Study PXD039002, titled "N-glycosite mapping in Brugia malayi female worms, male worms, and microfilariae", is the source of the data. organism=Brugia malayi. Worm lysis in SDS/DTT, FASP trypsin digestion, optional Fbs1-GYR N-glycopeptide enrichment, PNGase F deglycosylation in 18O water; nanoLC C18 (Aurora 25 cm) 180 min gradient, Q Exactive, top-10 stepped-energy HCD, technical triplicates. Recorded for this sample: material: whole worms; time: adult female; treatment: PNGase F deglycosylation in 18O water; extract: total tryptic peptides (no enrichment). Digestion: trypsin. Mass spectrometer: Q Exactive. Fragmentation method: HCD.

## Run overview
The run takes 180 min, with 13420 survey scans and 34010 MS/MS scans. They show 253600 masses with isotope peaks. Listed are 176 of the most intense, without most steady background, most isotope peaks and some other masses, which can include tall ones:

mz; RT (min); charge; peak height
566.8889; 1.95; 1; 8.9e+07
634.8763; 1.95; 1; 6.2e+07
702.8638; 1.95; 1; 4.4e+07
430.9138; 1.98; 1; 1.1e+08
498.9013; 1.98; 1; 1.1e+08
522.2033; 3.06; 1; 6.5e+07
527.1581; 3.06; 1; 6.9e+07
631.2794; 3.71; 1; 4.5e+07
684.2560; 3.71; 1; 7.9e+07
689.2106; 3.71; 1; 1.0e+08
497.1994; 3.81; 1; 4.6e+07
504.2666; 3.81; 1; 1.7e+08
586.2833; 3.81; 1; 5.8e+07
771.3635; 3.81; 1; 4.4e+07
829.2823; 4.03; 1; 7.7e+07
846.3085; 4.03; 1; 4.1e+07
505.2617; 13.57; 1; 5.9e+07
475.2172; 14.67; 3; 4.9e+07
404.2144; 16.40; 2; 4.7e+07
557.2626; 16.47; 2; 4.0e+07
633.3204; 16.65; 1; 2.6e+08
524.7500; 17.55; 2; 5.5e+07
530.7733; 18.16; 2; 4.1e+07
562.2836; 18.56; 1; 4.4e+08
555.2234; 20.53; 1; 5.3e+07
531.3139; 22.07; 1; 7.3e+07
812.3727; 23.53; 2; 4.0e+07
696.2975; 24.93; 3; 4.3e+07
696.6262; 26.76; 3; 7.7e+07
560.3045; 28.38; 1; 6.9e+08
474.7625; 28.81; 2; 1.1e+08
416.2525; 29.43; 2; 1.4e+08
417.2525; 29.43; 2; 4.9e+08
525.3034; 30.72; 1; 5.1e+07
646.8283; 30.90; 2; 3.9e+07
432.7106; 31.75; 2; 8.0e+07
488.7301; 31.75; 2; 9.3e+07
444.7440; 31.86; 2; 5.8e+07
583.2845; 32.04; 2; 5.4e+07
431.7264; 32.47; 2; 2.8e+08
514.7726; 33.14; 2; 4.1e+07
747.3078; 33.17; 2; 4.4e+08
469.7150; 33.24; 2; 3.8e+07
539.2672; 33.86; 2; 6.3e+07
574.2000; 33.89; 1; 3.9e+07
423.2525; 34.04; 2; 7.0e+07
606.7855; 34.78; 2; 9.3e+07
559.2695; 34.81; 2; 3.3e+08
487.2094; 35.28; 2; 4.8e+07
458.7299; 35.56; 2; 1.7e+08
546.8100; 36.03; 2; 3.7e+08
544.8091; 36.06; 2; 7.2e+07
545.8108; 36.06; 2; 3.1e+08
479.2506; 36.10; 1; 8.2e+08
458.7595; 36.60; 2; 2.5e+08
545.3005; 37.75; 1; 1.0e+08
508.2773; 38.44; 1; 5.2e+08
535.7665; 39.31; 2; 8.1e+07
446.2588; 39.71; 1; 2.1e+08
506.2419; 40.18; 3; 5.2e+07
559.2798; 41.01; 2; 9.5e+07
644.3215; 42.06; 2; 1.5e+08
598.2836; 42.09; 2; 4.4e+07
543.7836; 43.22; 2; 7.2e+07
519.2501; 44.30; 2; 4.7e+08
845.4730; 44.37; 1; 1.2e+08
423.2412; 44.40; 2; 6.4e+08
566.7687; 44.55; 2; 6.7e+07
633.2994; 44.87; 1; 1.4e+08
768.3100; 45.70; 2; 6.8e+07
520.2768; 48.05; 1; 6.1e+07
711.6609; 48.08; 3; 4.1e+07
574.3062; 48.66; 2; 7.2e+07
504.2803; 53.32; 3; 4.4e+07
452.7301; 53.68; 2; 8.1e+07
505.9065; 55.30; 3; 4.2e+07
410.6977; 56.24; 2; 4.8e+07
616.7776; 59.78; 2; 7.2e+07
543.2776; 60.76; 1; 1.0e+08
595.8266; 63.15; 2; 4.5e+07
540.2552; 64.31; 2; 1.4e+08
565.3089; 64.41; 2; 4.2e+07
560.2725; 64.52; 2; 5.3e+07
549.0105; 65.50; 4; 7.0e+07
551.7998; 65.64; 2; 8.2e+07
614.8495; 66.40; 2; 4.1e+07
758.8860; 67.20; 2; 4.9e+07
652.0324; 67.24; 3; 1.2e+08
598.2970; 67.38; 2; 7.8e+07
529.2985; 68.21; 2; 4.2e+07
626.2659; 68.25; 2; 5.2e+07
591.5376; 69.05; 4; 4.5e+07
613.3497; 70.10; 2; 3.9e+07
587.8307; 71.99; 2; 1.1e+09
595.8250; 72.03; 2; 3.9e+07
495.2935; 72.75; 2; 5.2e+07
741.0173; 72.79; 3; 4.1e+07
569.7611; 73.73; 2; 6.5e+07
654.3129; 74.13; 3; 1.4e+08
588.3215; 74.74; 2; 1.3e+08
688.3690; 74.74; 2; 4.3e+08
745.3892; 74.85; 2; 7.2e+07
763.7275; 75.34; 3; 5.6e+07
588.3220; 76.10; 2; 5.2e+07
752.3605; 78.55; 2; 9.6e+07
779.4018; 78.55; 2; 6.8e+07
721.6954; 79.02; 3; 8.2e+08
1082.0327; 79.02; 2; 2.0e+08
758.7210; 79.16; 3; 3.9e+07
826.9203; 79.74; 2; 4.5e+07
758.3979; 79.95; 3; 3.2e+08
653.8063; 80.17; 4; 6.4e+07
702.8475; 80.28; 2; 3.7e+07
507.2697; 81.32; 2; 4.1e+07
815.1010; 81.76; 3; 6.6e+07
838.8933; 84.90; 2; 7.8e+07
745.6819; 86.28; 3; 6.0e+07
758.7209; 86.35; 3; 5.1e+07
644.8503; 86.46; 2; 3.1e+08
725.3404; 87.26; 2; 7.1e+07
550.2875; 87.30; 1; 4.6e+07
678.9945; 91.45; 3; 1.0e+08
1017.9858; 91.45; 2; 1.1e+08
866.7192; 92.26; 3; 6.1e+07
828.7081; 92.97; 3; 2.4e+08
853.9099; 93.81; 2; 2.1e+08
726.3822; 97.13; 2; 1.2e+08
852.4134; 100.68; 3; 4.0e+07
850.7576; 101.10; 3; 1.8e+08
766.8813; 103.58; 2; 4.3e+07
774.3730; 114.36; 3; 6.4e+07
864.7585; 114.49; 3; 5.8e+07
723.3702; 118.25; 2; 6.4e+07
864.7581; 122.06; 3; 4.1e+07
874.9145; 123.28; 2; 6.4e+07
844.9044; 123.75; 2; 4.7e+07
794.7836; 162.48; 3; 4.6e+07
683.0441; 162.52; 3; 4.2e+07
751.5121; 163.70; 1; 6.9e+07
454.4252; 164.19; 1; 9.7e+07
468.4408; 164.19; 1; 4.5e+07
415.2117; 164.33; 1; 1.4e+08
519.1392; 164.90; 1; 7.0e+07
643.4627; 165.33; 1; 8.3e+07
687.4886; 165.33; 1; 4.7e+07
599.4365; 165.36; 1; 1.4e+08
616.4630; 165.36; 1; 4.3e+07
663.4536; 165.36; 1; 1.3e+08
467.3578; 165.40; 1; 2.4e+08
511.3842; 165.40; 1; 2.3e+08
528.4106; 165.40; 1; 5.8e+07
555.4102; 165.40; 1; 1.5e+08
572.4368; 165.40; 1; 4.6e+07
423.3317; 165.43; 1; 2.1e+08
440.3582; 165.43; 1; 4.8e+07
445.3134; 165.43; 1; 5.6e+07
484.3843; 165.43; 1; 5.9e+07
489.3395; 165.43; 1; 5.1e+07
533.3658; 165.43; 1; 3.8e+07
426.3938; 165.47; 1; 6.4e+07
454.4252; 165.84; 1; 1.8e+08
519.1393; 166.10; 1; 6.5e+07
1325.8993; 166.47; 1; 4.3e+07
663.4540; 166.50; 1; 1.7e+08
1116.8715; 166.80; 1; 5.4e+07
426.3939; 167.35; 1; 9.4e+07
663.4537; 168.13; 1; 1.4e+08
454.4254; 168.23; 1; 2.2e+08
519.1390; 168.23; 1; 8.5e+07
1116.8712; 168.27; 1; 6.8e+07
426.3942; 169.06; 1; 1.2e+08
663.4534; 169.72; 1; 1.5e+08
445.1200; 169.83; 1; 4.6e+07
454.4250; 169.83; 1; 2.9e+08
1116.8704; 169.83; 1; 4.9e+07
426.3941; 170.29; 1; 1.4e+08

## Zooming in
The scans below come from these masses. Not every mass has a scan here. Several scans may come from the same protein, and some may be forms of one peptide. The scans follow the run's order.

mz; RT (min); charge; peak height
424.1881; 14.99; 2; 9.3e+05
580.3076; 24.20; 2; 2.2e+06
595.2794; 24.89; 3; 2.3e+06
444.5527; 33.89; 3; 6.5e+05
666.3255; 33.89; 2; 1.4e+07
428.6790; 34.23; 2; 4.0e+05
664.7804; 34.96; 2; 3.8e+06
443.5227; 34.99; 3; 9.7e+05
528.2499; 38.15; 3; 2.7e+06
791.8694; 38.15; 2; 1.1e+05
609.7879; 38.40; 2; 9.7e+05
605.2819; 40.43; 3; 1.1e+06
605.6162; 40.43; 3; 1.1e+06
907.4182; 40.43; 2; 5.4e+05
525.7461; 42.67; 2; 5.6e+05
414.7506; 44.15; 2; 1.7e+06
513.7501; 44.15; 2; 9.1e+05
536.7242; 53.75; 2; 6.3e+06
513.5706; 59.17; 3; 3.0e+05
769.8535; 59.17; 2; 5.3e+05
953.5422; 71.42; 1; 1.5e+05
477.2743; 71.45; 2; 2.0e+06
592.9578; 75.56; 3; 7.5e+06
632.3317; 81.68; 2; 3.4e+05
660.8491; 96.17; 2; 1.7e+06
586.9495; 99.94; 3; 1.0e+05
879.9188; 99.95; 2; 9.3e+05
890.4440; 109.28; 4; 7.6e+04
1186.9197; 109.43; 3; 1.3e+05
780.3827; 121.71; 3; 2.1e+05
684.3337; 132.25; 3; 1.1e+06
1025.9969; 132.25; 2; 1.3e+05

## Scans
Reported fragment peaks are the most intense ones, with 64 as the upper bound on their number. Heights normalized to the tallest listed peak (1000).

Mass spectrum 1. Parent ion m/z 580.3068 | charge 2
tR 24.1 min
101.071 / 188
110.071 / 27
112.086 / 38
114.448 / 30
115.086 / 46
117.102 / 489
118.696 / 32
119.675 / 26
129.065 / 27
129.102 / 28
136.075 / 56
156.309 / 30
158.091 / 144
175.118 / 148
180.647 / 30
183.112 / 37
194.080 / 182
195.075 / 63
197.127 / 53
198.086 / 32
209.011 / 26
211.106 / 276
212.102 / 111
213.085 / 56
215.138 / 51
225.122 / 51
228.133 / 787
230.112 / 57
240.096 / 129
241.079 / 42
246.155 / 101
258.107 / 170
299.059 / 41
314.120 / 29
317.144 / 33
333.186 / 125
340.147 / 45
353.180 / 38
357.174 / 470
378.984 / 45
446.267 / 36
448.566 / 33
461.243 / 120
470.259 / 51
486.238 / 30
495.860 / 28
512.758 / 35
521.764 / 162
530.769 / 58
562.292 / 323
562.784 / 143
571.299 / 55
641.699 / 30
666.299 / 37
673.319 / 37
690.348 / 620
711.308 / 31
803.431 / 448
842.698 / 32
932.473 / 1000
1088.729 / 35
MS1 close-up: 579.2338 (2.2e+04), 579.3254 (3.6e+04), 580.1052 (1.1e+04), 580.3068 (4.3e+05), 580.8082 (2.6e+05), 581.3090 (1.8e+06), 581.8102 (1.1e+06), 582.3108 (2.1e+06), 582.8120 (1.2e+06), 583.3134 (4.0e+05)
Peak identities:
mz,ion
101.071,imm. Q
112.086,imm. R-NH3
158.091,y1-NH3
175.118,y1
211.106,b2-NH3
212.102,internal QT-H2O
228.133,b2
230.112,internal QT
240.096,internal QE-H2O
246.155,y2
258.107,internal QE
317.144,internal TQS
333.186,y3
340.147,b3-NH3
357.174,b3
461.243,y4
470.259,b4
521.764,y9-H2O(2+)
530.769,y9(2+)
562.292,y5
571.299,parent-H2O(2+)
673.319,y6-NH3
690.348,y6
803.431,y7
932.473,y8
Top candidate: VQEIQTQSAR
Est. probability: 99%

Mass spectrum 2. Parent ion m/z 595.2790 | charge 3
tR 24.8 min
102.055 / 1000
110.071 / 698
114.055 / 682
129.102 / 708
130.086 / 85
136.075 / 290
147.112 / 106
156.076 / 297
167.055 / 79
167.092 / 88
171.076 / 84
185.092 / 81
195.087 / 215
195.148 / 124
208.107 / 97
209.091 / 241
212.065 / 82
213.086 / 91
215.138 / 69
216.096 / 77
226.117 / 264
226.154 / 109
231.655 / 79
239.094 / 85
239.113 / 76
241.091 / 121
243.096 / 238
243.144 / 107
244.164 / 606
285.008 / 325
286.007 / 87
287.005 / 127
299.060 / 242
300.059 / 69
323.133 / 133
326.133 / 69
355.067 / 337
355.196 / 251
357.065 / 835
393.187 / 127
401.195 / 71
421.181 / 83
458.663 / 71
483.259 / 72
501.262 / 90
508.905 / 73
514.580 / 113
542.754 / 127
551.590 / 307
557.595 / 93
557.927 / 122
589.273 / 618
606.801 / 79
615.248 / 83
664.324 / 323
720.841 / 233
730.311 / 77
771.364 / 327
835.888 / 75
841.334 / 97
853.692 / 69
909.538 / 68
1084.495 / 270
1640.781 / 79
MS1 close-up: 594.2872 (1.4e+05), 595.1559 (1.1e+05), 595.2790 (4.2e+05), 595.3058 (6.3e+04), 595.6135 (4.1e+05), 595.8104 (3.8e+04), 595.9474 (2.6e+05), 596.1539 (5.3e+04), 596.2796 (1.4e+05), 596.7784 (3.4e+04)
Peak identities:
mz,ion
102.055,imm. E
110.071,imm. H
114.055,b1
129.102,y1-H2O
130.086,y1-NH3
136.075,imm. Y
147.112,y1
167.092,internal GH-CO
195.087,internal GH
216.096,internal TN
226.117,internal QP
226.154,y2-H2O
243.096,b2
243.144,internal NK
244.164,y2
326.133,b3-H2O
355.196,y3-NH3
401.195,y6(2+)
421.181,internal PEGH
483.259,y4-H2O
501.262,y4
514.580,y13(3+)
542.754,y9(2+)
557.595,y14(3+)
557.927,y14(3+) 13C
589.273,parent-H2O(3+)
606.801,y10(2+)
664.324,y5
720.841,y12(2+)
771.364,y13(2+)
835.888,y14(2+)
1084.495,y9
Top candidate: (+42.01)-AETNNKPEGHYEQPK
Est. probability: 99%

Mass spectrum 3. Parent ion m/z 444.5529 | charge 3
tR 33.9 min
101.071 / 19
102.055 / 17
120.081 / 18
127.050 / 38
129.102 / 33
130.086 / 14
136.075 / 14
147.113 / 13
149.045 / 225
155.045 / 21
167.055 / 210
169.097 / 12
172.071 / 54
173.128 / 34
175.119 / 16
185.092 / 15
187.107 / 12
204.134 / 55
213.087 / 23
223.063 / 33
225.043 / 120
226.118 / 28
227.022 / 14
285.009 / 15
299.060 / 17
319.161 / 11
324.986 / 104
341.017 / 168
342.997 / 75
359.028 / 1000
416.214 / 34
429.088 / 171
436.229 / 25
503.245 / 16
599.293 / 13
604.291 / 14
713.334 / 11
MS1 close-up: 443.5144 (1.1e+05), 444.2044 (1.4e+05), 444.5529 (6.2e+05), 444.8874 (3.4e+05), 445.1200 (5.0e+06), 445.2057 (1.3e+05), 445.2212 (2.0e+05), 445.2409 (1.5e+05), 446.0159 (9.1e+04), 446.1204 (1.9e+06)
Peak identities:
mz,ion
101.071,imm. Q
102.055,imm. E
129.102,y1-H2O
130.086,y1-NH3
147.113,y1
155.045,b2-NH3
172.071,b2
187.107,y2-NH3
204.134,y2
319.161,y3
416.214,y4
503.245,y5
604.291,y6
Top candidate: GNVSIQETSPDGK
Est. probability: 90%

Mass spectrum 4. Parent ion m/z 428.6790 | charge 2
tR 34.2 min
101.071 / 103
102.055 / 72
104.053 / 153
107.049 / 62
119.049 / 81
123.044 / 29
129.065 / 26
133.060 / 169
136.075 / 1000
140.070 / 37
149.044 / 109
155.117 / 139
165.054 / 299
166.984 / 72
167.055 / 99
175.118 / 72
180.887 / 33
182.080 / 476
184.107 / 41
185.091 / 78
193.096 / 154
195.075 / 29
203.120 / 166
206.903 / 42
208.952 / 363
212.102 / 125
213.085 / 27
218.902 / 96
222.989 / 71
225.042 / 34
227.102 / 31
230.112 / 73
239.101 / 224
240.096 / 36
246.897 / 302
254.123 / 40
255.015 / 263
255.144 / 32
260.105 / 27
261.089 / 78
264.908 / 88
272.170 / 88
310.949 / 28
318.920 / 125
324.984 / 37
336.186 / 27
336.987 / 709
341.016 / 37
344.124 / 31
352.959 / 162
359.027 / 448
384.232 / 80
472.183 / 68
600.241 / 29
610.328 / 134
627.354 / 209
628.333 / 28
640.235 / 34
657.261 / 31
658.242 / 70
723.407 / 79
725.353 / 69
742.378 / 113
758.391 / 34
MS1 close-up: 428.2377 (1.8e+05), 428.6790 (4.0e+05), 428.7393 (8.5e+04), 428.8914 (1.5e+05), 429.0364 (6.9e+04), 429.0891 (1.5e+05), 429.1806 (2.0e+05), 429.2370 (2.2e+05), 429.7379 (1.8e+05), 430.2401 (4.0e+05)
Peak identities:
mz,ion
101.071,a1
102.055,imm. E
104.053,imm. M
136.075,imm. Y
182.080,y1
212.102,b2-H2O
213.085,b2-NH3
230.112,b2
239.101,y2
344.124,b3-NH3
472.183,b4-H2O
600.241,b5-H2O
657.261,b6-H2O
658.242,b6-NH3
Top candidate: QTMEQGY
Est. probability: 80%

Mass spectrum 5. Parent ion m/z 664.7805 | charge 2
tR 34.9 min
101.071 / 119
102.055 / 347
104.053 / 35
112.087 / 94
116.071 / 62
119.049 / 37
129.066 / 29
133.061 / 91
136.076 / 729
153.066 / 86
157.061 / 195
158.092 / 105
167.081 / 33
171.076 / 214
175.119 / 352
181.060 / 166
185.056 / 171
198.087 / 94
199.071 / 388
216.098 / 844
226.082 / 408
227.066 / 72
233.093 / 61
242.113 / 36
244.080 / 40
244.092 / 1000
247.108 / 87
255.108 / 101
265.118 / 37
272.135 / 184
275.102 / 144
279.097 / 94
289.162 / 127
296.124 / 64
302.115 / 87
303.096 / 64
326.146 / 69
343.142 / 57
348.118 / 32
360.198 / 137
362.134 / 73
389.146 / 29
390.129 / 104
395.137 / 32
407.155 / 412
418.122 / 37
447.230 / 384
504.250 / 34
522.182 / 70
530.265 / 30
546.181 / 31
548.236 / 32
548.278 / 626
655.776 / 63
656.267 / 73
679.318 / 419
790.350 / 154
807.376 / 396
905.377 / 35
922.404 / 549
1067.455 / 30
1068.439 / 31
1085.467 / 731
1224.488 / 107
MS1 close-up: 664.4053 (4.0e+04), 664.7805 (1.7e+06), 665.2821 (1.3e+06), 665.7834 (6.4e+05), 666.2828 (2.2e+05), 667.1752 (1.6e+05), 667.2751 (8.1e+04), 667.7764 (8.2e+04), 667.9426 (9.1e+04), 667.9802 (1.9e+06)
Peak identities:
mz,ion
101.071,imm. Q
102.055,imm. E
104.053,imm. M
112.087,imm. R-NH3
136.076,imm. Y
158.092,y1-NH3
175.119,y1
216.098,a2
226.082,b2-H2O
227.066,b2-NH3
233.093,internal MT
244.092,b2
272.135,y2-NH3
279.097,internal YD
289.162,y2
360.198,y3
389.146,b3-H2O
390.129,b3-NH3
407.155,b3
447.230,y4
522.182,b4
530.265,y5-H2O
548.278,y5
655.776,parent-H2O(2+)
656.267,parent-NH3(2+)
679.318,y6
790.350,y7-NH3
807.376,y7
905.377,y8-NH3
922.404,y8
1067.455,y9-H2O
1068.439,y9-NH3
1085.467,y9
Top candidate: NEYDQMTSANR
Est. probability: 99%

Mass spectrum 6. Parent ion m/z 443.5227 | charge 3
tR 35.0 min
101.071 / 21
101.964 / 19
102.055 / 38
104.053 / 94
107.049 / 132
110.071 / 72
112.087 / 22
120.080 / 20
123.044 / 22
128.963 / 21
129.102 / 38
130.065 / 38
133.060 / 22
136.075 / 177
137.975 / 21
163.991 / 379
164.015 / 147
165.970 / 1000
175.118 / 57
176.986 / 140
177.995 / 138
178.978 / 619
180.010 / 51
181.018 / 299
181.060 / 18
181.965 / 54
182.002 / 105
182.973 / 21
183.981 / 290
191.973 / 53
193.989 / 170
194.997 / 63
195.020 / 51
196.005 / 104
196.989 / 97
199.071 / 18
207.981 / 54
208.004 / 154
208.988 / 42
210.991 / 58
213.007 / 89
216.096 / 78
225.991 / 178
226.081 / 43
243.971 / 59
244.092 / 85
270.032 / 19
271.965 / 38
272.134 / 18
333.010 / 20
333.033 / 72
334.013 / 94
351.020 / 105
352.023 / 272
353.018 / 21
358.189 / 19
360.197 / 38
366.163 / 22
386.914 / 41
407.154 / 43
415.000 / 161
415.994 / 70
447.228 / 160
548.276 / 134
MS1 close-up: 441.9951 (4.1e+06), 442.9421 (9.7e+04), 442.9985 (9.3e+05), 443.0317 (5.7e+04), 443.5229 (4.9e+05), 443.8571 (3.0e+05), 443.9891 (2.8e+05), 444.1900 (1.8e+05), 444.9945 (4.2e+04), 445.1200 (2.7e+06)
Same neutral mass as scan 5, at another charge and at about the same time. Shared peaks include scan 5's b2, b3, y1, y3, y4 and y5.
Peak identities:
mz,ion
101.071,imm. Q
102.055,imm. E
104.053,imm. M
112.087,imm. R-NH3
136.075,imm. Y
175.118,y1
216.096,a2
226.081,b2-H2O
244.092,b2
272.134,y2-NH3
360.197,y3
407.154,b3
447.228,y4
548.276,y5
Top candidate: NEYDQMTSANR
Est. probability: 90%

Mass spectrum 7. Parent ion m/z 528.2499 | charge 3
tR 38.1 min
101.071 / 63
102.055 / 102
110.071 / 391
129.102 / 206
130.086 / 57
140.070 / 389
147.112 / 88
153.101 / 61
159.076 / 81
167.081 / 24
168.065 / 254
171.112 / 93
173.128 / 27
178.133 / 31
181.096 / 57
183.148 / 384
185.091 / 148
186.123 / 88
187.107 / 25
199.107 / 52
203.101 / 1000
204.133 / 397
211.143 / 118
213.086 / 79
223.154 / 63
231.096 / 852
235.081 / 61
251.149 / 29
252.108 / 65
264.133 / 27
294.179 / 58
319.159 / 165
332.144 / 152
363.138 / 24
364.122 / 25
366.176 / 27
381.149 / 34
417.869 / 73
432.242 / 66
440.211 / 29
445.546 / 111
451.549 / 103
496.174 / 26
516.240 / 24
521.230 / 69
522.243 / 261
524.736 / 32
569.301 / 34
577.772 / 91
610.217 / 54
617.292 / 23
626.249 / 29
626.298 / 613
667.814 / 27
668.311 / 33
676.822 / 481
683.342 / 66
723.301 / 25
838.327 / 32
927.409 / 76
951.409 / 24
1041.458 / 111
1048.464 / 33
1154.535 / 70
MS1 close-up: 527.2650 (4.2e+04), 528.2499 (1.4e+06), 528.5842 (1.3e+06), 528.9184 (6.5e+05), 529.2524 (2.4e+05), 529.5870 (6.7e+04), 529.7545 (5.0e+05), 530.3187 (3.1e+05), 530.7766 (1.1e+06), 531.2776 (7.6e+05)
Peak identities:
mz,ion
102.055,imm. E
110.071,imm. H
129.102,y1-H2O
130.086,y1-NH3
147.112,y1
171.112,internal TP-CO
181.096,internal TP-H2O
183.148,internal PL-CO
186.123,y2-H2O
187.107,y2-NH3
199.107,internal TP
203.101,a2
204.133,y2
211.143,internal PL
213.086,b2-H2O
223.154,internal HI-CO
231.096,b2
251.149,internal HI
252.108,internal NH
319.159,y3
332.144,b3
363.138,internal ENH-H2O
366.176,internal HID
381.149,internal ENH
417.869,y11(3+)
432.242,y4
440.211,internal PLND
451.549,y12(3+)
496.174,internal DENH
521.230,y9(2+)
522.243,parent-H2O(3+)
569.301,y5
577.772,y10(2+)
617.292,y11-H2O(2+)
626.298,y11(2+)
667.814,y12-H2O(2+)
668.311,y12-NH3(2+)
676.822,y12(2+)
683.342,y6
927.409,y8
1041.458,y9
1154.535,y10
Top candidate: TETPLNDENHIDGK
Est. probability: 99%

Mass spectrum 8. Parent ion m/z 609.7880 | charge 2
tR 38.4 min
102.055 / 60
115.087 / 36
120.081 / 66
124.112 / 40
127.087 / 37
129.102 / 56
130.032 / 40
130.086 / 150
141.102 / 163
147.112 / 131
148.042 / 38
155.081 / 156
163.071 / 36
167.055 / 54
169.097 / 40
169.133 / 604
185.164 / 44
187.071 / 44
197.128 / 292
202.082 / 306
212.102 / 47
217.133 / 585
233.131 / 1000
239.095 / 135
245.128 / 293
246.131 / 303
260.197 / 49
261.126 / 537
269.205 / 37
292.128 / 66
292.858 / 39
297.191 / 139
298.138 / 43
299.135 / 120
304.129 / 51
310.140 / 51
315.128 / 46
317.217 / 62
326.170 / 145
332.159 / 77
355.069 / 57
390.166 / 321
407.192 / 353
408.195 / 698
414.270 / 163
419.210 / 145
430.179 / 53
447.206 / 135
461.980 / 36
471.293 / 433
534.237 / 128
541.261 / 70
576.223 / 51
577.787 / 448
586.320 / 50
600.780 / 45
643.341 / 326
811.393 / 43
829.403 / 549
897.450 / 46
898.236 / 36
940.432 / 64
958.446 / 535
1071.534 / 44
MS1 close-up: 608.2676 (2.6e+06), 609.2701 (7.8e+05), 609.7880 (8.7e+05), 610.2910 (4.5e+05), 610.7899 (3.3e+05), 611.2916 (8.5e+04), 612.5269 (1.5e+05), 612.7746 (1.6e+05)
Peak identities:
mz,ion
102.055,imm. E
127.087,internal GP-CO
129.102,y1-H2O
130.086,y1-NH3
147.112,y1
155.081,internal GP
187.071,internal EG
197.128,b2-CH4SO
212.102,internal GPG
233.131,a2
260.197,y2
261.126,b2
317.217,y3
326.170,b3-CH4SO
390.166,b3
414.270,y4
471.293,y5
577.787,parent-CH4SO(2+)
586.320,y6
600.780,parent-H2O(2+)
643.341,y7
811.393,y9-H2O
829.403,y9
940.432,y10-H2O
958.446,y10
1071.534,y11
Top candidate: M(+15.99)LEGEGDGPGLK
Est. probability: 99%

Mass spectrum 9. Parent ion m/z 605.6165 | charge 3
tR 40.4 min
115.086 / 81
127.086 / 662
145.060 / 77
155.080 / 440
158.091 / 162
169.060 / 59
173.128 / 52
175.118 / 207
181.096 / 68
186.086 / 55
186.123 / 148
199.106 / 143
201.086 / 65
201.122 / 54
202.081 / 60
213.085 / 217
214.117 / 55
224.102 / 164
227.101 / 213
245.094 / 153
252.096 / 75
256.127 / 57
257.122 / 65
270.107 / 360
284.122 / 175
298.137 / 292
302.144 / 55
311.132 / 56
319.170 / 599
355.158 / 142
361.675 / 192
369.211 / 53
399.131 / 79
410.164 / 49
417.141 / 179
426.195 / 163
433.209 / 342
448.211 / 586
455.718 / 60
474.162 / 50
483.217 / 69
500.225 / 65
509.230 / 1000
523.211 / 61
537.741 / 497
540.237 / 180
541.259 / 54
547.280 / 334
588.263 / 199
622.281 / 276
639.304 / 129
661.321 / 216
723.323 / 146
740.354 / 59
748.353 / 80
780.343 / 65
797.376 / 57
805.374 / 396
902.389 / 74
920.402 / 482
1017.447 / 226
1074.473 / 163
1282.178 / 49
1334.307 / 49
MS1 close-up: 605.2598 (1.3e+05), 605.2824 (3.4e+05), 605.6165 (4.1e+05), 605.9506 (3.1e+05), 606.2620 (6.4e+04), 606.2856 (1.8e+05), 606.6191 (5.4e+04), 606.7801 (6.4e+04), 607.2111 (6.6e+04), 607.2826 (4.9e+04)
Peak identities:
mz,ion
127.086,a2
145.060,internal GS
155.080,b2
158.091,y1-NH3
173.128,internal VT-CO
175.118,y1
186.086,internal AN
186.123,internal NV-CO
199.106,internal PE-CO
201.086,internal EA
201.122,internal VT
202.081,internal SN
213.085,internal PN(+0.98)
214.117,internal NV
227.101,internal PE
256.127,a3
257.122,internal AAN
270.107,internal GPN(+0.98)
284.122,b3
298.137,internal PEA
302.144,y3-NH3
319.170,y3
355.158,b4
426.195,b5
448.211,y4
483.217,internal PEAAN
500.225,y10-H2O(2+)
509.230,y10(2+)
523.211,b6-NH3
537.741,y11(2+)
540.237,b6
547.280,y5
588.263,y12(2+)
622.281,b7-NH3
639.304,b7
661.321,y6
723.323,b8-NH3
740.354,b8
748.353,y7
780.343,b9-NH3
797.376,b9
805.374,y8
902.389,y9-H2O
920.402,y9
1017.447,y10
1074.473,y11
Top candidate: GPEAANVTGPN(+0.98)GSNVEGSR at M+1
Est. probability: 90%

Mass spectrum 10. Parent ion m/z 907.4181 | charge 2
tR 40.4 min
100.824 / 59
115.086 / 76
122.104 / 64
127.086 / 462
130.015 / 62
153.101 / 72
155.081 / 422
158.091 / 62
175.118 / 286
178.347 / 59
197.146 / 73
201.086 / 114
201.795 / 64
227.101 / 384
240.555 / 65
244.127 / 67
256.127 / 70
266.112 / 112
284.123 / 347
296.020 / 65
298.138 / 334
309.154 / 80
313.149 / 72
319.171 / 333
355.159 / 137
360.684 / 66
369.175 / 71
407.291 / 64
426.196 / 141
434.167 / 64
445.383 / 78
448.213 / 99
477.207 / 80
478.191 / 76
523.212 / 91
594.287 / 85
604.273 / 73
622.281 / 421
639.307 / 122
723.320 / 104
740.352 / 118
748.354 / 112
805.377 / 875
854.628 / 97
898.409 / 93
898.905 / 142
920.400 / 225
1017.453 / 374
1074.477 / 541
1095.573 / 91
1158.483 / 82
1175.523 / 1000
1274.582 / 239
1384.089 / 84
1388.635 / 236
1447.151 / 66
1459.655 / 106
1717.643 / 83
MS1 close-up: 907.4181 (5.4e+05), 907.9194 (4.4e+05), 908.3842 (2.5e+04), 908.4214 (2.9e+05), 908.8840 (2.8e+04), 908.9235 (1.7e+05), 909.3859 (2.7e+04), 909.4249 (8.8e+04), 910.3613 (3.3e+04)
Peak identities:
mz,ion
127.086,a2
155.081,b2
158.091,y1-NH3
175.118,y1
201.086,internal EA
227.101,internal PE
256.127,a3
266.112,b3-H2O
284.123,b3
298.138,internal PEA
319.171,y3
355.159,b4
369.175,internal PEAA
426.196,b5
448.213,y4
523.212,b6-NH3
622.281,b7-NH3
639.307,b7
723.320,b8-NH3
740.352,b8
748.354,y7
805.377,y8
898.409,parent-H2O(2+)
898.905,parent-NH3(2+)
920.400,y9
1017.453,y10
1074.477,y11
1175.523,y12
1274.582,y13
1388.635,y14
Top candidate: GPEAANVTGPN(+0.98)GSNVEGSR
Est. probability: 99%

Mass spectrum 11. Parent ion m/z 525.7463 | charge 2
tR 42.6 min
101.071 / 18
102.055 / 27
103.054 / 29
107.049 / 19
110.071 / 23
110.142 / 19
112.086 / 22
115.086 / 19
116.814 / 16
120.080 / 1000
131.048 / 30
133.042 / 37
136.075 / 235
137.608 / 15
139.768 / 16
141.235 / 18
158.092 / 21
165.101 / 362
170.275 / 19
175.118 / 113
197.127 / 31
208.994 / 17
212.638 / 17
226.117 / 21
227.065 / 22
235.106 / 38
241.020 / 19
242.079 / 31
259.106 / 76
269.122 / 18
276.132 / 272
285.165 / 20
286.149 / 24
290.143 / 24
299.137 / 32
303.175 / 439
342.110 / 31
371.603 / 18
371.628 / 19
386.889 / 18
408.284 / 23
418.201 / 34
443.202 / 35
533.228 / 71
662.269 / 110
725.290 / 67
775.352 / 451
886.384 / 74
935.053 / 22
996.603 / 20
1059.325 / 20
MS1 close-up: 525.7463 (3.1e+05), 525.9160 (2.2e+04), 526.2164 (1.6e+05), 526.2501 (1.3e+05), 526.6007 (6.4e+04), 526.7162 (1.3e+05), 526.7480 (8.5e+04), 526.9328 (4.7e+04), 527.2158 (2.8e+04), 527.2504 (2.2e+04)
Peak identities:
mz,ion
101.071,imm. Q
102.055,imm. E
112.086,imm. R-NH3
120.080,imm. F
158.092,y1-NH3
175.118,y1
259.106,b2-NH3
276.132,b2
285.165,y2-H2O
286.149,y2-NH3
303.175,y2
418.201,y3
443.202,y7-H2O(2+)
533.228,y4
662.269,y5
775.352,y6
886.384,y7-NH3
Top candidate: FQLEDDQR
Est. probability: 99%

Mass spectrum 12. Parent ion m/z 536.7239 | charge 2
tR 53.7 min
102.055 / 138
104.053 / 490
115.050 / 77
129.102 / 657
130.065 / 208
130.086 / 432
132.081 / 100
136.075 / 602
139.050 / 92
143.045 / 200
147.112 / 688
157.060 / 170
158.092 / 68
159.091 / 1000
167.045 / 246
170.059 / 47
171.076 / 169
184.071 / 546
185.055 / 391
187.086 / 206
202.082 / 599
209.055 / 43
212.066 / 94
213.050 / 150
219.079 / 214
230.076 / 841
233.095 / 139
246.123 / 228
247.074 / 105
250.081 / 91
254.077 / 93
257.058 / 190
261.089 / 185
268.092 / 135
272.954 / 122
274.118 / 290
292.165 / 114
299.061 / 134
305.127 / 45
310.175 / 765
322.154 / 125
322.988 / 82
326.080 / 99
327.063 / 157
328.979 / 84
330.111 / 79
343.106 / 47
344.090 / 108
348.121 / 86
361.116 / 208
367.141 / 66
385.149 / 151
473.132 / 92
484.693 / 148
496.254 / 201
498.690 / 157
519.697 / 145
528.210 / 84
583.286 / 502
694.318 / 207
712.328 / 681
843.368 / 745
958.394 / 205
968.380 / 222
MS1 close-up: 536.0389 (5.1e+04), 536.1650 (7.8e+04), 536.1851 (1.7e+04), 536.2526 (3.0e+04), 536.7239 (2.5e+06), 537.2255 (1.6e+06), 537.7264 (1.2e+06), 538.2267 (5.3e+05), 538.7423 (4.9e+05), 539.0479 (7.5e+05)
Peak identities:
mz,ion
102.055,imm. E
104.053,imm. M
129.102,y1-H2O
130.086,y1-NH3
136.075,imm. Y
147.112,y1
159.091,imm. W
202.082,a2
212.066,b2-H2O
213.050,b2-NH3
219.079,internal DM-CO
230.076,b2
233.095,internal ME-CO
246.123,internal SW-CO
247.074,internal DM
261.089,internal ME
274.118,internal SW
292.165,y2-H2O
310.175,y2
330.111,internal MES-H2O
343.106,b3-H2O
344.090,b3-NH3
348.121,internal MES
361.116,b3
473.132,b4-NH3
496.254,y3
528.210,parent-NH3(2+)
583.286,y4
694.318,y5-H2O
712.328,y5
843.368,y6
958.394,y7
Top candidate: NDMESWYK
Est. probability: 99%

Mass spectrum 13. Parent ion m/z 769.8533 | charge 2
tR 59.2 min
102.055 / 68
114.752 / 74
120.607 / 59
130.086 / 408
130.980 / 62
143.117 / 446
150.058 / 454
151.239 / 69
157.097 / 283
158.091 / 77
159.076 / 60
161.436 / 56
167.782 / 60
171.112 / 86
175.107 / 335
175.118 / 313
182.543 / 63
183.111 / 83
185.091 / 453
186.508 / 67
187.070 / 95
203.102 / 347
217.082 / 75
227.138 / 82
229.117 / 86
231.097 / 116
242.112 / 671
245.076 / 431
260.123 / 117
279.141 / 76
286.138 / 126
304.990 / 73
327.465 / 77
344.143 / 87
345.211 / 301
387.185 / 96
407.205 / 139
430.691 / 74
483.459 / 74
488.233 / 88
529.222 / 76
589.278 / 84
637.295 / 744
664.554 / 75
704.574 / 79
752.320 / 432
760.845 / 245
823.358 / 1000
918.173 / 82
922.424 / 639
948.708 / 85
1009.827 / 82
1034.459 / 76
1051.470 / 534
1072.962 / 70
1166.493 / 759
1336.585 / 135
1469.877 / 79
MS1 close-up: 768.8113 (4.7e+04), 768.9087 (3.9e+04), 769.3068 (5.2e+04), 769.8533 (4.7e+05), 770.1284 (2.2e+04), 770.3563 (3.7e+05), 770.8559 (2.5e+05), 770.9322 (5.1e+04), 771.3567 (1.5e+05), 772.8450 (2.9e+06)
Peak identities:
mz,ion
102.055,imm. E
143.117,internal GI-CO
158.091,y1-NH3
159.076,internal TG
171.112,internal GI
175.107,a2
175.118,y1
185.091,b2-H2O
187.070,internal AD
203.102,b2
217.082,internal DT
229.117,internal IN(+0.98)
231.097,internal TE
242.112,b3-H2O
245.076,internal N(+0.98)E
260.123,b3
286.138,internal GIN(+0.98)
344.143,internal N(+0.98)EV
387.185,internal TGIN(+0.98)
407.205,y3
488.233,b5
637.295,y5
752.320,y6
760.845,parent-H2O(2+)
823.358,y7
922.424,y8
1051.470,y9
1166.493,y10
Top candidate: TTGIN(+0.98)EVADTETMR
Est. probability: 99%

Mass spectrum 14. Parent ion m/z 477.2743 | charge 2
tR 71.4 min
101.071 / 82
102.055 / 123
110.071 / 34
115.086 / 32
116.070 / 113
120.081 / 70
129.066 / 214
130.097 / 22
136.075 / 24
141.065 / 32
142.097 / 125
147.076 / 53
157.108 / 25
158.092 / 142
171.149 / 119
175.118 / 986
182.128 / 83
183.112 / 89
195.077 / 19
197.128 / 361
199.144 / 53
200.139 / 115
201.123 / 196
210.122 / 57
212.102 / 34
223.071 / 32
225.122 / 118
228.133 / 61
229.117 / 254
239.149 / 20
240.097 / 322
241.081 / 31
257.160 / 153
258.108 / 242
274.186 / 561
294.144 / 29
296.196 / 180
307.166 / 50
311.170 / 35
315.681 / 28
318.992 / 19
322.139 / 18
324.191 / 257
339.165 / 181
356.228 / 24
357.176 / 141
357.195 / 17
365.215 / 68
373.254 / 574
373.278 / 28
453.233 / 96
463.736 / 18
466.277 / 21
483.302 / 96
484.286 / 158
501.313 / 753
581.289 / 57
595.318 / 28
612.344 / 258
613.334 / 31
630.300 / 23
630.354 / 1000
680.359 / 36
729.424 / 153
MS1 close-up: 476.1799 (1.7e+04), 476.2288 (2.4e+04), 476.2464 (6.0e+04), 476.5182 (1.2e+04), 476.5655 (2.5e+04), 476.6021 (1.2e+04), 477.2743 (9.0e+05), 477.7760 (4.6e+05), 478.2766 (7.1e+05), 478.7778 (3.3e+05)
Peak identities:
mz,ion
101.071,imm. Q
102.055,imm. E
157.108,y1-H2O
158.092,y1-NH3
171.149,internal VV-CO
175.118,y1
197.128,a2
199.144,internal VV
200.139,internal QV-CO
201.123,internal VE-CO
225.122,b2
228.133,internal QV
229.117,internal VE
240.097,internal EQ-H2O
257.160,y2-NH3
258.108,internal EQ
274.186,y2
296.196,a3
307.166,b3-NH3
315.681,y5(2+)
324.191,b3
339.165,internal VEQ-H2O
356.228,y3-NH3
357.176,internal VEQ
365.215,y6(2+)
373.254,y3
453.233,b4
483.302,y4-H2O
484.286,y4-NH3
501.313,y4
581.289,b5
612.344,y5-H2O
613.334,y5-NH3
630.354,y5
680.359,b6
729.424,y6
Top candidate: (-17.03)-QLVEQVVR
Est. probability: 99%

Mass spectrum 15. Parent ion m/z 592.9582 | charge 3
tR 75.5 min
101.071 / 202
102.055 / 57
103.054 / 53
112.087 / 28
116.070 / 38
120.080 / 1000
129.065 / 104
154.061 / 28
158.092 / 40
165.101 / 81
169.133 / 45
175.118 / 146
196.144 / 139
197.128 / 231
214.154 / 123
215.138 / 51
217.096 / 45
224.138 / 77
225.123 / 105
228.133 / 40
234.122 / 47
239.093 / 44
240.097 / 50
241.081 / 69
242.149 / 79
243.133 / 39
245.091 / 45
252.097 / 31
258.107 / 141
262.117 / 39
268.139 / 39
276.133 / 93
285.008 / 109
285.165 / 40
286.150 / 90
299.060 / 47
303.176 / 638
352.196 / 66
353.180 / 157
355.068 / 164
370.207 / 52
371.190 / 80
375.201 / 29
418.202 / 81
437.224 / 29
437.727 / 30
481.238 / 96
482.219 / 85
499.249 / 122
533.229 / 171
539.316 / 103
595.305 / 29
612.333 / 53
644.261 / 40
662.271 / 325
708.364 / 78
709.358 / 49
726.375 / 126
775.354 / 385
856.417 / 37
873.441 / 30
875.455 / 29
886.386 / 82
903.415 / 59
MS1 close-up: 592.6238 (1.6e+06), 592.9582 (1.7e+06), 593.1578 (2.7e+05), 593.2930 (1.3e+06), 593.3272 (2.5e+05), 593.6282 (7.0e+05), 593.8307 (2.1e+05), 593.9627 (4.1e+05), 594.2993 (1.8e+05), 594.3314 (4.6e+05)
Peak identities:
mz,ion
101.071,a1
102.055,imm. E
112.087,imm. R-NH3
120.080,imm. F
158.092,y1-NH3
175.118,y1
214.154,a2
215.138,internal EL-CO
224.138,b2-H2O
225.123,b2-NH3
228.133,internal LN
234.122,internal NF-CO
240.097,internal QE-H2O
242.149,b2
243.133,internal EL
258.107,internal QE
262.117,internal NF
276.133,internal FQ
285.165,y2-H2O
286.150,y2-NH3
303.176,y2
352.196,b3-H2O
353.180,b3-NH3
370.207,b3
371.190,internal IQE
375.201,internal LNF
418.202,y3
481.238,b4-H2O
482.219,b4-NH3
499.249,b4
533.229,y4
595.305,b5-NH3
612.333,b5
644.261,y5-H2O
662.271,y5
708.364,b6-H2O
726.375,b6
775.354,y6
856.417,b7-NH3
873.441,b7
886.386,y7-NH3
903.415,y7
Top candidate: QIQELNFQLEDDQR at M+1
Est. probability: 99%

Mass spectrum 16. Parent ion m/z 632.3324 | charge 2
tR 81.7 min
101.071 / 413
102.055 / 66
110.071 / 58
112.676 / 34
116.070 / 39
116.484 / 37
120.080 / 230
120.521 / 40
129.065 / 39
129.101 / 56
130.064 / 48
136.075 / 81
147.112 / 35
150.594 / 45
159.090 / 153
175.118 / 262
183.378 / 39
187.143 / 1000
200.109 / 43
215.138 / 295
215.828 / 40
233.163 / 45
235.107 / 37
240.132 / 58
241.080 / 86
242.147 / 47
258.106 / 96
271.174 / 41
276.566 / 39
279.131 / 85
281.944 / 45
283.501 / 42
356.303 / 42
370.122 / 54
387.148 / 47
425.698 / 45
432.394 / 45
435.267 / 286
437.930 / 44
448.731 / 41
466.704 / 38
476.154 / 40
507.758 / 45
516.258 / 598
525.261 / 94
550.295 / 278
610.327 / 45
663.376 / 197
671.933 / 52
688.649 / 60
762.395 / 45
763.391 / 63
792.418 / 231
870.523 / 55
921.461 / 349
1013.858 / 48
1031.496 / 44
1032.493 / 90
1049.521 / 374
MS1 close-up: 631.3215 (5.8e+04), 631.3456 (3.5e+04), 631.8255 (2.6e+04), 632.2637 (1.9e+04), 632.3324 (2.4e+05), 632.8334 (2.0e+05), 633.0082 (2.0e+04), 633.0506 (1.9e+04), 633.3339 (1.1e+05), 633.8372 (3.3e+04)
Peak identities:
mz,ion
101.071,imm. Q
102.055,imm. E
120.080,imm. F
175.118,y1
187.143,a2
215.138,b2
242.147,internal LQ
258.106,internal QE
271.174,y2-NH3
387.148,internal QEE
435.267,y3
516.258,y8-H2O(2+)
525.261,y8(2+)
550.295,y4
663.376,y5
792.418,y6
921.461,y7
1032.493,y8-NH3
1049.521,y8
Top candidate: TLQEEIDFIR
Est. probability: 99%

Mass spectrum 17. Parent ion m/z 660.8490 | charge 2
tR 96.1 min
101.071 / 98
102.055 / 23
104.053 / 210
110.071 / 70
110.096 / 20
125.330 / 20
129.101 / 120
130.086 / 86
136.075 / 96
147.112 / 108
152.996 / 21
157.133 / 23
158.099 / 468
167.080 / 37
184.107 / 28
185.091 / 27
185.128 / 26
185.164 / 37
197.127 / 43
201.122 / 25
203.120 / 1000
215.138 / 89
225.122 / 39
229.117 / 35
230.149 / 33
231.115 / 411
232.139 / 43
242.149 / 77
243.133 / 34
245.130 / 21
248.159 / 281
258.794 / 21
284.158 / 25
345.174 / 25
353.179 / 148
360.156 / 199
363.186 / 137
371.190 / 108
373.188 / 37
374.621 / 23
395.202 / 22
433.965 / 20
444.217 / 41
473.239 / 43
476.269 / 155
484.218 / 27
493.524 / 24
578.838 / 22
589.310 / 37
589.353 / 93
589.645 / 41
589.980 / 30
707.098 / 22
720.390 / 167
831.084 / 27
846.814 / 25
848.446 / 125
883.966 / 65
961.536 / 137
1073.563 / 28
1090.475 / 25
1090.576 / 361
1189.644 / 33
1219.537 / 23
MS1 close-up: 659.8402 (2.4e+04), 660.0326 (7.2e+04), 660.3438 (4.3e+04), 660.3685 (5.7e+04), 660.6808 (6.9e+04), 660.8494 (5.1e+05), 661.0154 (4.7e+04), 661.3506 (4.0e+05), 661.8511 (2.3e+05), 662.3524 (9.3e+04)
Peak identities:
mz,ion
101.071,imm. Q
102.055,imm. E
104.053,imm. M
129.101,y1-H2O
130.086,y1-NH3
147.112,y1
201.122,internal VE-CO
203.120,a2
215.138,internal EL-CO
225.122,internal EL-H2O
229.117,internal VE
230.149,y2-H2O
231.115,b2
242.149,internal LQ
243.133,internal EL
245.130,internal ML
248.159,y2
345.174,y3-H2O
353.179,internal ELQ-H2O
360.156,b3
363.186,y3
371.190,internal ELQ
373.188,internal LQM
473.239,b4
476.269,y4
589.353,y5
720.390,y6
848.446,y7
961.536,y8
1090.576,y9
1189.644,y10
Top candidate: MVELQMLLDTK
Est. probability: 99%

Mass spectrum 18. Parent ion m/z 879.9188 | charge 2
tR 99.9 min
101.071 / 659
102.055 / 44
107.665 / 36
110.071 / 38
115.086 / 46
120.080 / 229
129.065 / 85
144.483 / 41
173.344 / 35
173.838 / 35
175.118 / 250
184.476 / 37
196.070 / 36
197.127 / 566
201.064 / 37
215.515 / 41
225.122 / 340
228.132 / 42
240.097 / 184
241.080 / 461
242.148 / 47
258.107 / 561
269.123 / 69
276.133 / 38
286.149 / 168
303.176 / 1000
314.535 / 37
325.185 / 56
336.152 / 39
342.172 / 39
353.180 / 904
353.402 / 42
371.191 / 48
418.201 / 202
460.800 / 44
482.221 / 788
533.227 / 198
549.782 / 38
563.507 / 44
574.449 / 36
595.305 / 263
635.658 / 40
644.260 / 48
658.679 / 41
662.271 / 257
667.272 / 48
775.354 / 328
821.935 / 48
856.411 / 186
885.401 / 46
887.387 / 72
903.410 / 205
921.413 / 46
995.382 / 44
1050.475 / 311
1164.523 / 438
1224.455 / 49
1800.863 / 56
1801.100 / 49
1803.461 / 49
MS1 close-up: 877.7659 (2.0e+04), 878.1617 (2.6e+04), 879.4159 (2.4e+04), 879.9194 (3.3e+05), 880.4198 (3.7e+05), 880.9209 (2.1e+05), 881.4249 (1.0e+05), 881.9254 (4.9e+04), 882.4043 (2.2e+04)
Relative to scan 11, the neutral mass is about 708.35 Da heavier. The peaks in common include scan 11's y1, y2, y3, y4, y5 and y6.
Peak identities:
mz,ion
101.071,imm. Q
102.055,imm. E
120.080,imm. F
175.118,y1
197.127,a2
225.122,b2
228.132,internal LN
240.097,internal QE-H2O
242.148,internal IQ
258.107,internal QE
276.133,internal FQ
286.149,y2-NH3
303.176,y2
325.185,a3
336.152,b3-NH3
353.180,b3
371.191,internal IQE
418.201,y3
482.221,b4
533.227,y4
595.305,b5
644.260,y5-H2O
662.271,y5
775.354,y6
856.411,b7
885.401,y7-H2O
903.410,y7
1050.475,y8
1164.523,y9
Top candidate: (-17.03)-QIQELNFQLEDDQR
Est. probability: 99%

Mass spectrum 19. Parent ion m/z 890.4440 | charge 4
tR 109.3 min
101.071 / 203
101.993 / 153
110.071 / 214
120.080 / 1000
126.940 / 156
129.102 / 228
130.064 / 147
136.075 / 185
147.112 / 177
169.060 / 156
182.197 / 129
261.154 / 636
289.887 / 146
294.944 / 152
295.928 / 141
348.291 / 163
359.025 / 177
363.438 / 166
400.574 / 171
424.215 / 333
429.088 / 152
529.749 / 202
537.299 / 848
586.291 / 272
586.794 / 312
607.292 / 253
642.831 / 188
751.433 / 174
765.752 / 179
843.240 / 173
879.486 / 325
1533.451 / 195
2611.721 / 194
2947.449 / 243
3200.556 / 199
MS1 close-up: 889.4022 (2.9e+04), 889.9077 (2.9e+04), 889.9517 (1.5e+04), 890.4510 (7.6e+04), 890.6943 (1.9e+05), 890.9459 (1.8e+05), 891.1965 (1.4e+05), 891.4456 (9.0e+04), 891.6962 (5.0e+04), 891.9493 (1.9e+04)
Peak identities:
mz,ion
101.071,imm. Q
110.071,imm. H
120.080,imm. F
129.102,y1-H2O
136.075,imm. Y
147.112,y1
169.060,b2-NH3
261.154,y2
424.215,y3
529.749,b11(2+)
537.299,y4
586.291,b12(2+)
586.794,b12(2+) 13C
607.292,b7
642.831,b13(2+)
751.433,y6
879.486,y7
Top candidate: GQGGVHAPPEQLIFESEESFGVGNNVQTILYNK
Est. probability: 90%

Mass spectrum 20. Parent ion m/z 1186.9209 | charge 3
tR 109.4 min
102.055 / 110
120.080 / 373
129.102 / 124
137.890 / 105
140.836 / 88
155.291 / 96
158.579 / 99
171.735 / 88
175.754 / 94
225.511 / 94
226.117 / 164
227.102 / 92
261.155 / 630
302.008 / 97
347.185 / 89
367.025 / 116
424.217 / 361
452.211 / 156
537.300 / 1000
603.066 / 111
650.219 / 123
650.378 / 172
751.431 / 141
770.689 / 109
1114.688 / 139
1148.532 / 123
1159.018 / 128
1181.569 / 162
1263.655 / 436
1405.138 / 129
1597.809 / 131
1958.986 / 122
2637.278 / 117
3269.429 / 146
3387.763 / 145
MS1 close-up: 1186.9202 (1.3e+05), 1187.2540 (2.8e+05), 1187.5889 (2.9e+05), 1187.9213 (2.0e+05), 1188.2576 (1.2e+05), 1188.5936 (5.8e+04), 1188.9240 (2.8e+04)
Same neutral mass as scan 19, at another charge and at about the same time. The peaks in common include that scan's y2, y3, y4 and y6.
Peak identities:
mz,ion
102.055,imm. E
120.080,imm. F
129.102,y1-H2O
227.102,internal PE
261.155,y2
424.217,y3
452.211,internal PPEQ
537.300,y4
650.378,y5
751.431,y6
1148.532,b22(2+)
1263.655,y11
Top candidate: GQGGVHAPPEQLIFESEESFGVGNNVQTILYNK
Est. probability: 60%

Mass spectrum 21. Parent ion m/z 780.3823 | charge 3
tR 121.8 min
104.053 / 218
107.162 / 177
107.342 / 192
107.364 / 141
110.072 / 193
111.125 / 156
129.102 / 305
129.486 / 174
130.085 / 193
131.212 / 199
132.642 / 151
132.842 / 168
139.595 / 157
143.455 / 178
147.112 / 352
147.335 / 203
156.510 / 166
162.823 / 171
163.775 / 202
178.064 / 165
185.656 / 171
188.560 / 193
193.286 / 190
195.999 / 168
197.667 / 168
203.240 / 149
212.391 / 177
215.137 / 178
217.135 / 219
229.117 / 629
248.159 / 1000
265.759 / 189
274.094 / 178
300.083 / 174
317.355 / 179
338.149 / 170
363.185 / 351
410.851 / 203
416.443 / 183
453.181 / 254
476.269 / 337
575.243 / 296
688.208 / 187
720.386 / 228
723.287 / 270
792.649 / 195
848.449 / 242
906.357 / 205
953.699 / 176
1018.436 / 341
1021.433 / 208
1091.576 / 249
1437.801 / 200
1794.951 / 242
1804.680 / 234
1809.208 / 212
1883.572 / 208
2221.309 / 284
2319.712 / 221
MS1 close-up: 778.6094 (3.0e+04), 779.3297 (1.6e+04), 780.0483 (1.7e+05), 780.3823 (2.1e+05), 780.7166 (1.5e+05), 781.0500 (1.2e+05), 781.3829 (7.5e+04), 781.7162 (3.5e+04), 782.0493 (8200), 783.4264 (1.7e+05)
Peak identities:
mz,ion
104.053,imm. M
129.102,y1-H2O
130.085,y1-NH3
147.112,y1
248.159,y2
363.185,y3
453.181,b7(2+)
476.269,y4
575.243,b9(2+)
720.386,y6
848.449,y7
1018.436,b8
Top candidate: MREEC(+57.02)QALMVELQMLLDTK at M+1
Est. probability: 99%

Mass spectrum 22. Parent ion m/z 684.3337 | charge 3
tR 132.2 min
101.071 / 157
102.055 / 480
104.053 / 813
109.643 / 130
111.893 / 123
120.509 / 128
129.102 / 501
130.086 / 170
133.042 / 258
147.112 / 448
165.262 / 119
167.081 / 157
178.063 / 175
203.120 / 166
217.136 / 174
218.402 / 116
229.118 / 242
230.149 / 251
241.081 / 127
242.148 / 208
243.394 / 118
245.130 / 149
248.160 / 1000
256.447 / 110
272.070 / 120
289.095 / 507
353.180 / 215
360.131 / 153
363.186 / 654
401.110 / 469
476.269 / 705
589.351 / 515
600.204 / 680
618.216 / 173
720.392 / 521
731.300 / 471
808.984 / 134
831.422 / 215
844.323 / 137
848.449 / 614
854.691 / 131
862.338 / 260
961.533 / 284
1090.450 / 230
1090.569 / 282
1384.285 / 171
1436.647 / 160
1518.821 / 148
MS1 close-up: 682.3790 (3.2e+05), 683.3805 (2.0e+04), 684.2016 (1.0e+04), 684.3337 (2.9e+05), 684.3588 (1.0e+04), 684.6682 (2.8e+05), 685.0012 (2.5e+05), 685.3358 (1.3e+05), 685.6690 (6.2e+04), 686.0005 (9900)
Compared with scan 17, this peptide measures about 730.30 Da heavier. Shared peaks include scan 17's y2, y3, y4, y5, y6, y7, y8 and y9. Shifted by that mass: scan 17's b3 to 1090.450 (b9 here).
Peak identities:
mz,ion
101.071,imm. Q
102.055,a1
104.053,imm. M
129.102,y1-H2O
130.086,y1-NH3
133.042,imm. C(cam)
147.112,y1
217.136,internal LM-CO
229.118,internal VE
230.149,y2-H2O
241.081,b2-H2O
242.148,internal LQ
245.130,internal LM
248.160,y2
289.095,internal C(+57.02)Q
360.131,internal C(+57.02)QA
363.186,y3
401.110,b3-H2O
476.269,y4
589.351,y5
600.204,b5-H2O
618.216,b5
720.392,y6
731.300,b6
831.422,y7-NH3
844.323,b7-H2O
848.449,y7
862.338,b7
961.533,y8
1090.450,b9
1090.569,y9
Top candidate: EEC(+57.02)QALMVELQMLLDTK
Est. probability: 99%

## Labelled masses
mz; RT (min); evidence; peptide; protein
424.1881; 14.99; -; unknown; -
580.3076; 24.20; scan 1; VQEIQTQSAR; Bm3908 (A0A0H5SA23)
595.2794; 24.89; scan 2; (+42.01)-AETNNKPEGHYEQPK; Bma-cey-1
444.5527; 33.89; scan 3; GNVSIQETSPDGK; Bm3908 (A0A0H5SA23)
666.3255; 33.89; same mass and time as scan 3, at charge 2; GNVSIQETSPDGK; Bm3908 (A0A0H5SA23)
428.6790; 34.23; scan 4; QTMEQGY (uncertain); Bm3908 (A0A0H5SA23), if the peptide is right
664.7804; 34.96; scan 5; NEYDQMTSANR; Bm3908 (A0A0H5SA23)
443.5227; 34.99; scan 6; NEYDQMTSANR; Bm3908 (A0A0H5SA23)
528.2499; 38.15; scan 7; TETPLNDENHIDGK; Bma-cey-1
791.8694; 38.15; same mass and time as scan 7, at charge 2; TETPLNDENHIDGK; Bma-cey-1
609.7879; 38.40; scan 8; M(+15.99)LEGEGDGPGLK; Bm3908 (A0A0H5SA23)
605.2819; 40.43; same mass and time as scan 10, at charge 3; GPEAANVTGPN(+0.98)GSNVEGSR; Bma-cey-1
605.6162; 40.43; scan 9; GPEAANVTGPN(+0.98)GSNVEGSR at M+1; Bma-cey-1
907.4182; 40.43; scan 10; GPEAANVTGPN(+0.98)GSNVEGSR; Bma-cey-1
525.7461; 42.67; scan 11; FQLEDDQR; Bm3908 (A0A0H5SA23)
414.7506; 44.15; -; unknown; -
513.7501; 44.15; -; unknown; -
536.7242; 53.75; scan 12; NDMESWYK; Bm3908 (A0A0H5SA23)
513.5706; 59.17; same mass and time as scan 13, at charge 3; TTGIN(+0.98)EVADTETMR; Bm3908 (A0A0H5SA23)
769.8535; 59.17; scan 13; TTGIN(+0.98)EVADTETMR; Bm3908 (A0A0H5SA23)
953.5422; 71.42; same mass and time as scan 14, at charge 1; (-17.03)-QLVEQVVR; Bm3908 (A0A0H5SA23)
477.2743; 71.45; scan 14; (-17.03)-QLVEQVVR; Bm3908 (A0A0H5SA23)
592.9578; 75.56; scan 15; QIQELNFQLEDDQR at M+1; Bm3908 (A0A0H5SA23)
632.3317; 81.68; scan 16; TLQEEIDFIR; Bm3908 (A0A0H5SA23)
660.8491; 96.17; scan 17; MVELQMLLDTK; Bm3908 (A0A0H5SA23)
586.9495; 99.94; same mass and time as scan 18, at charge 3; (-17.03)-QIQELNFQLEDDQR; Bm3908 (A0A0H5SA23)
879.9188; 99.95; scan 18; (-17.03)-QIQELNFQLEDDQR; Bm3908 (A0A0H5SA23)
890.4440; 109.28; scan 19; GQGGVHAPPEQLIFESEESFGVGNNVQTILYNK; Bm3908 (A0A0H5SA23)
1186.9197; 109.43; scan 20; GQGGVHAPPEQLIFESEESFGVGNNVQTILYNK (uncertain); Bm3908 (A0A0H5SA23), if the peptide is right
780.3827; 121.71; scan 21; MREEC(+57.02)QALMVELQMLLDTK at M+1; Bm3908 (A0A0H5SA23)
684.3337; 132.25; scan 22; EEC(+57.02)QALMVELQMLLDTK; Bm3908 (A0A0H5SA23)
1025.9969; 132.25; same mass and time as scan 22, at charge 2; EEC(+57.02)QALMVELQMLLDTK; Bm3908 (A0A0H5SA23)

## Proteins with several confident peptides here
- Scans 1, 3, 5, 6, 8, 11, 12, 13, 14, 15, 16, 17, 18, 19, 21 and 22: 14 peptides of Bm3908 (Bm3908, A0A0H5SA23). These scans cover residues 232-241, 280-298, 301-310, 349-362, 378-396, 409-442, 460-472 and 524-556 of its 573 residues. Scans 4 and 20 may belong here too.
- Scans 2, 7, 9 and 10: 3 peptides of BMA-CEY-1 (Bma-cey-1, A0A1I9GE21). These scans cover residues 23-51 and 118-136 of its 290 residues.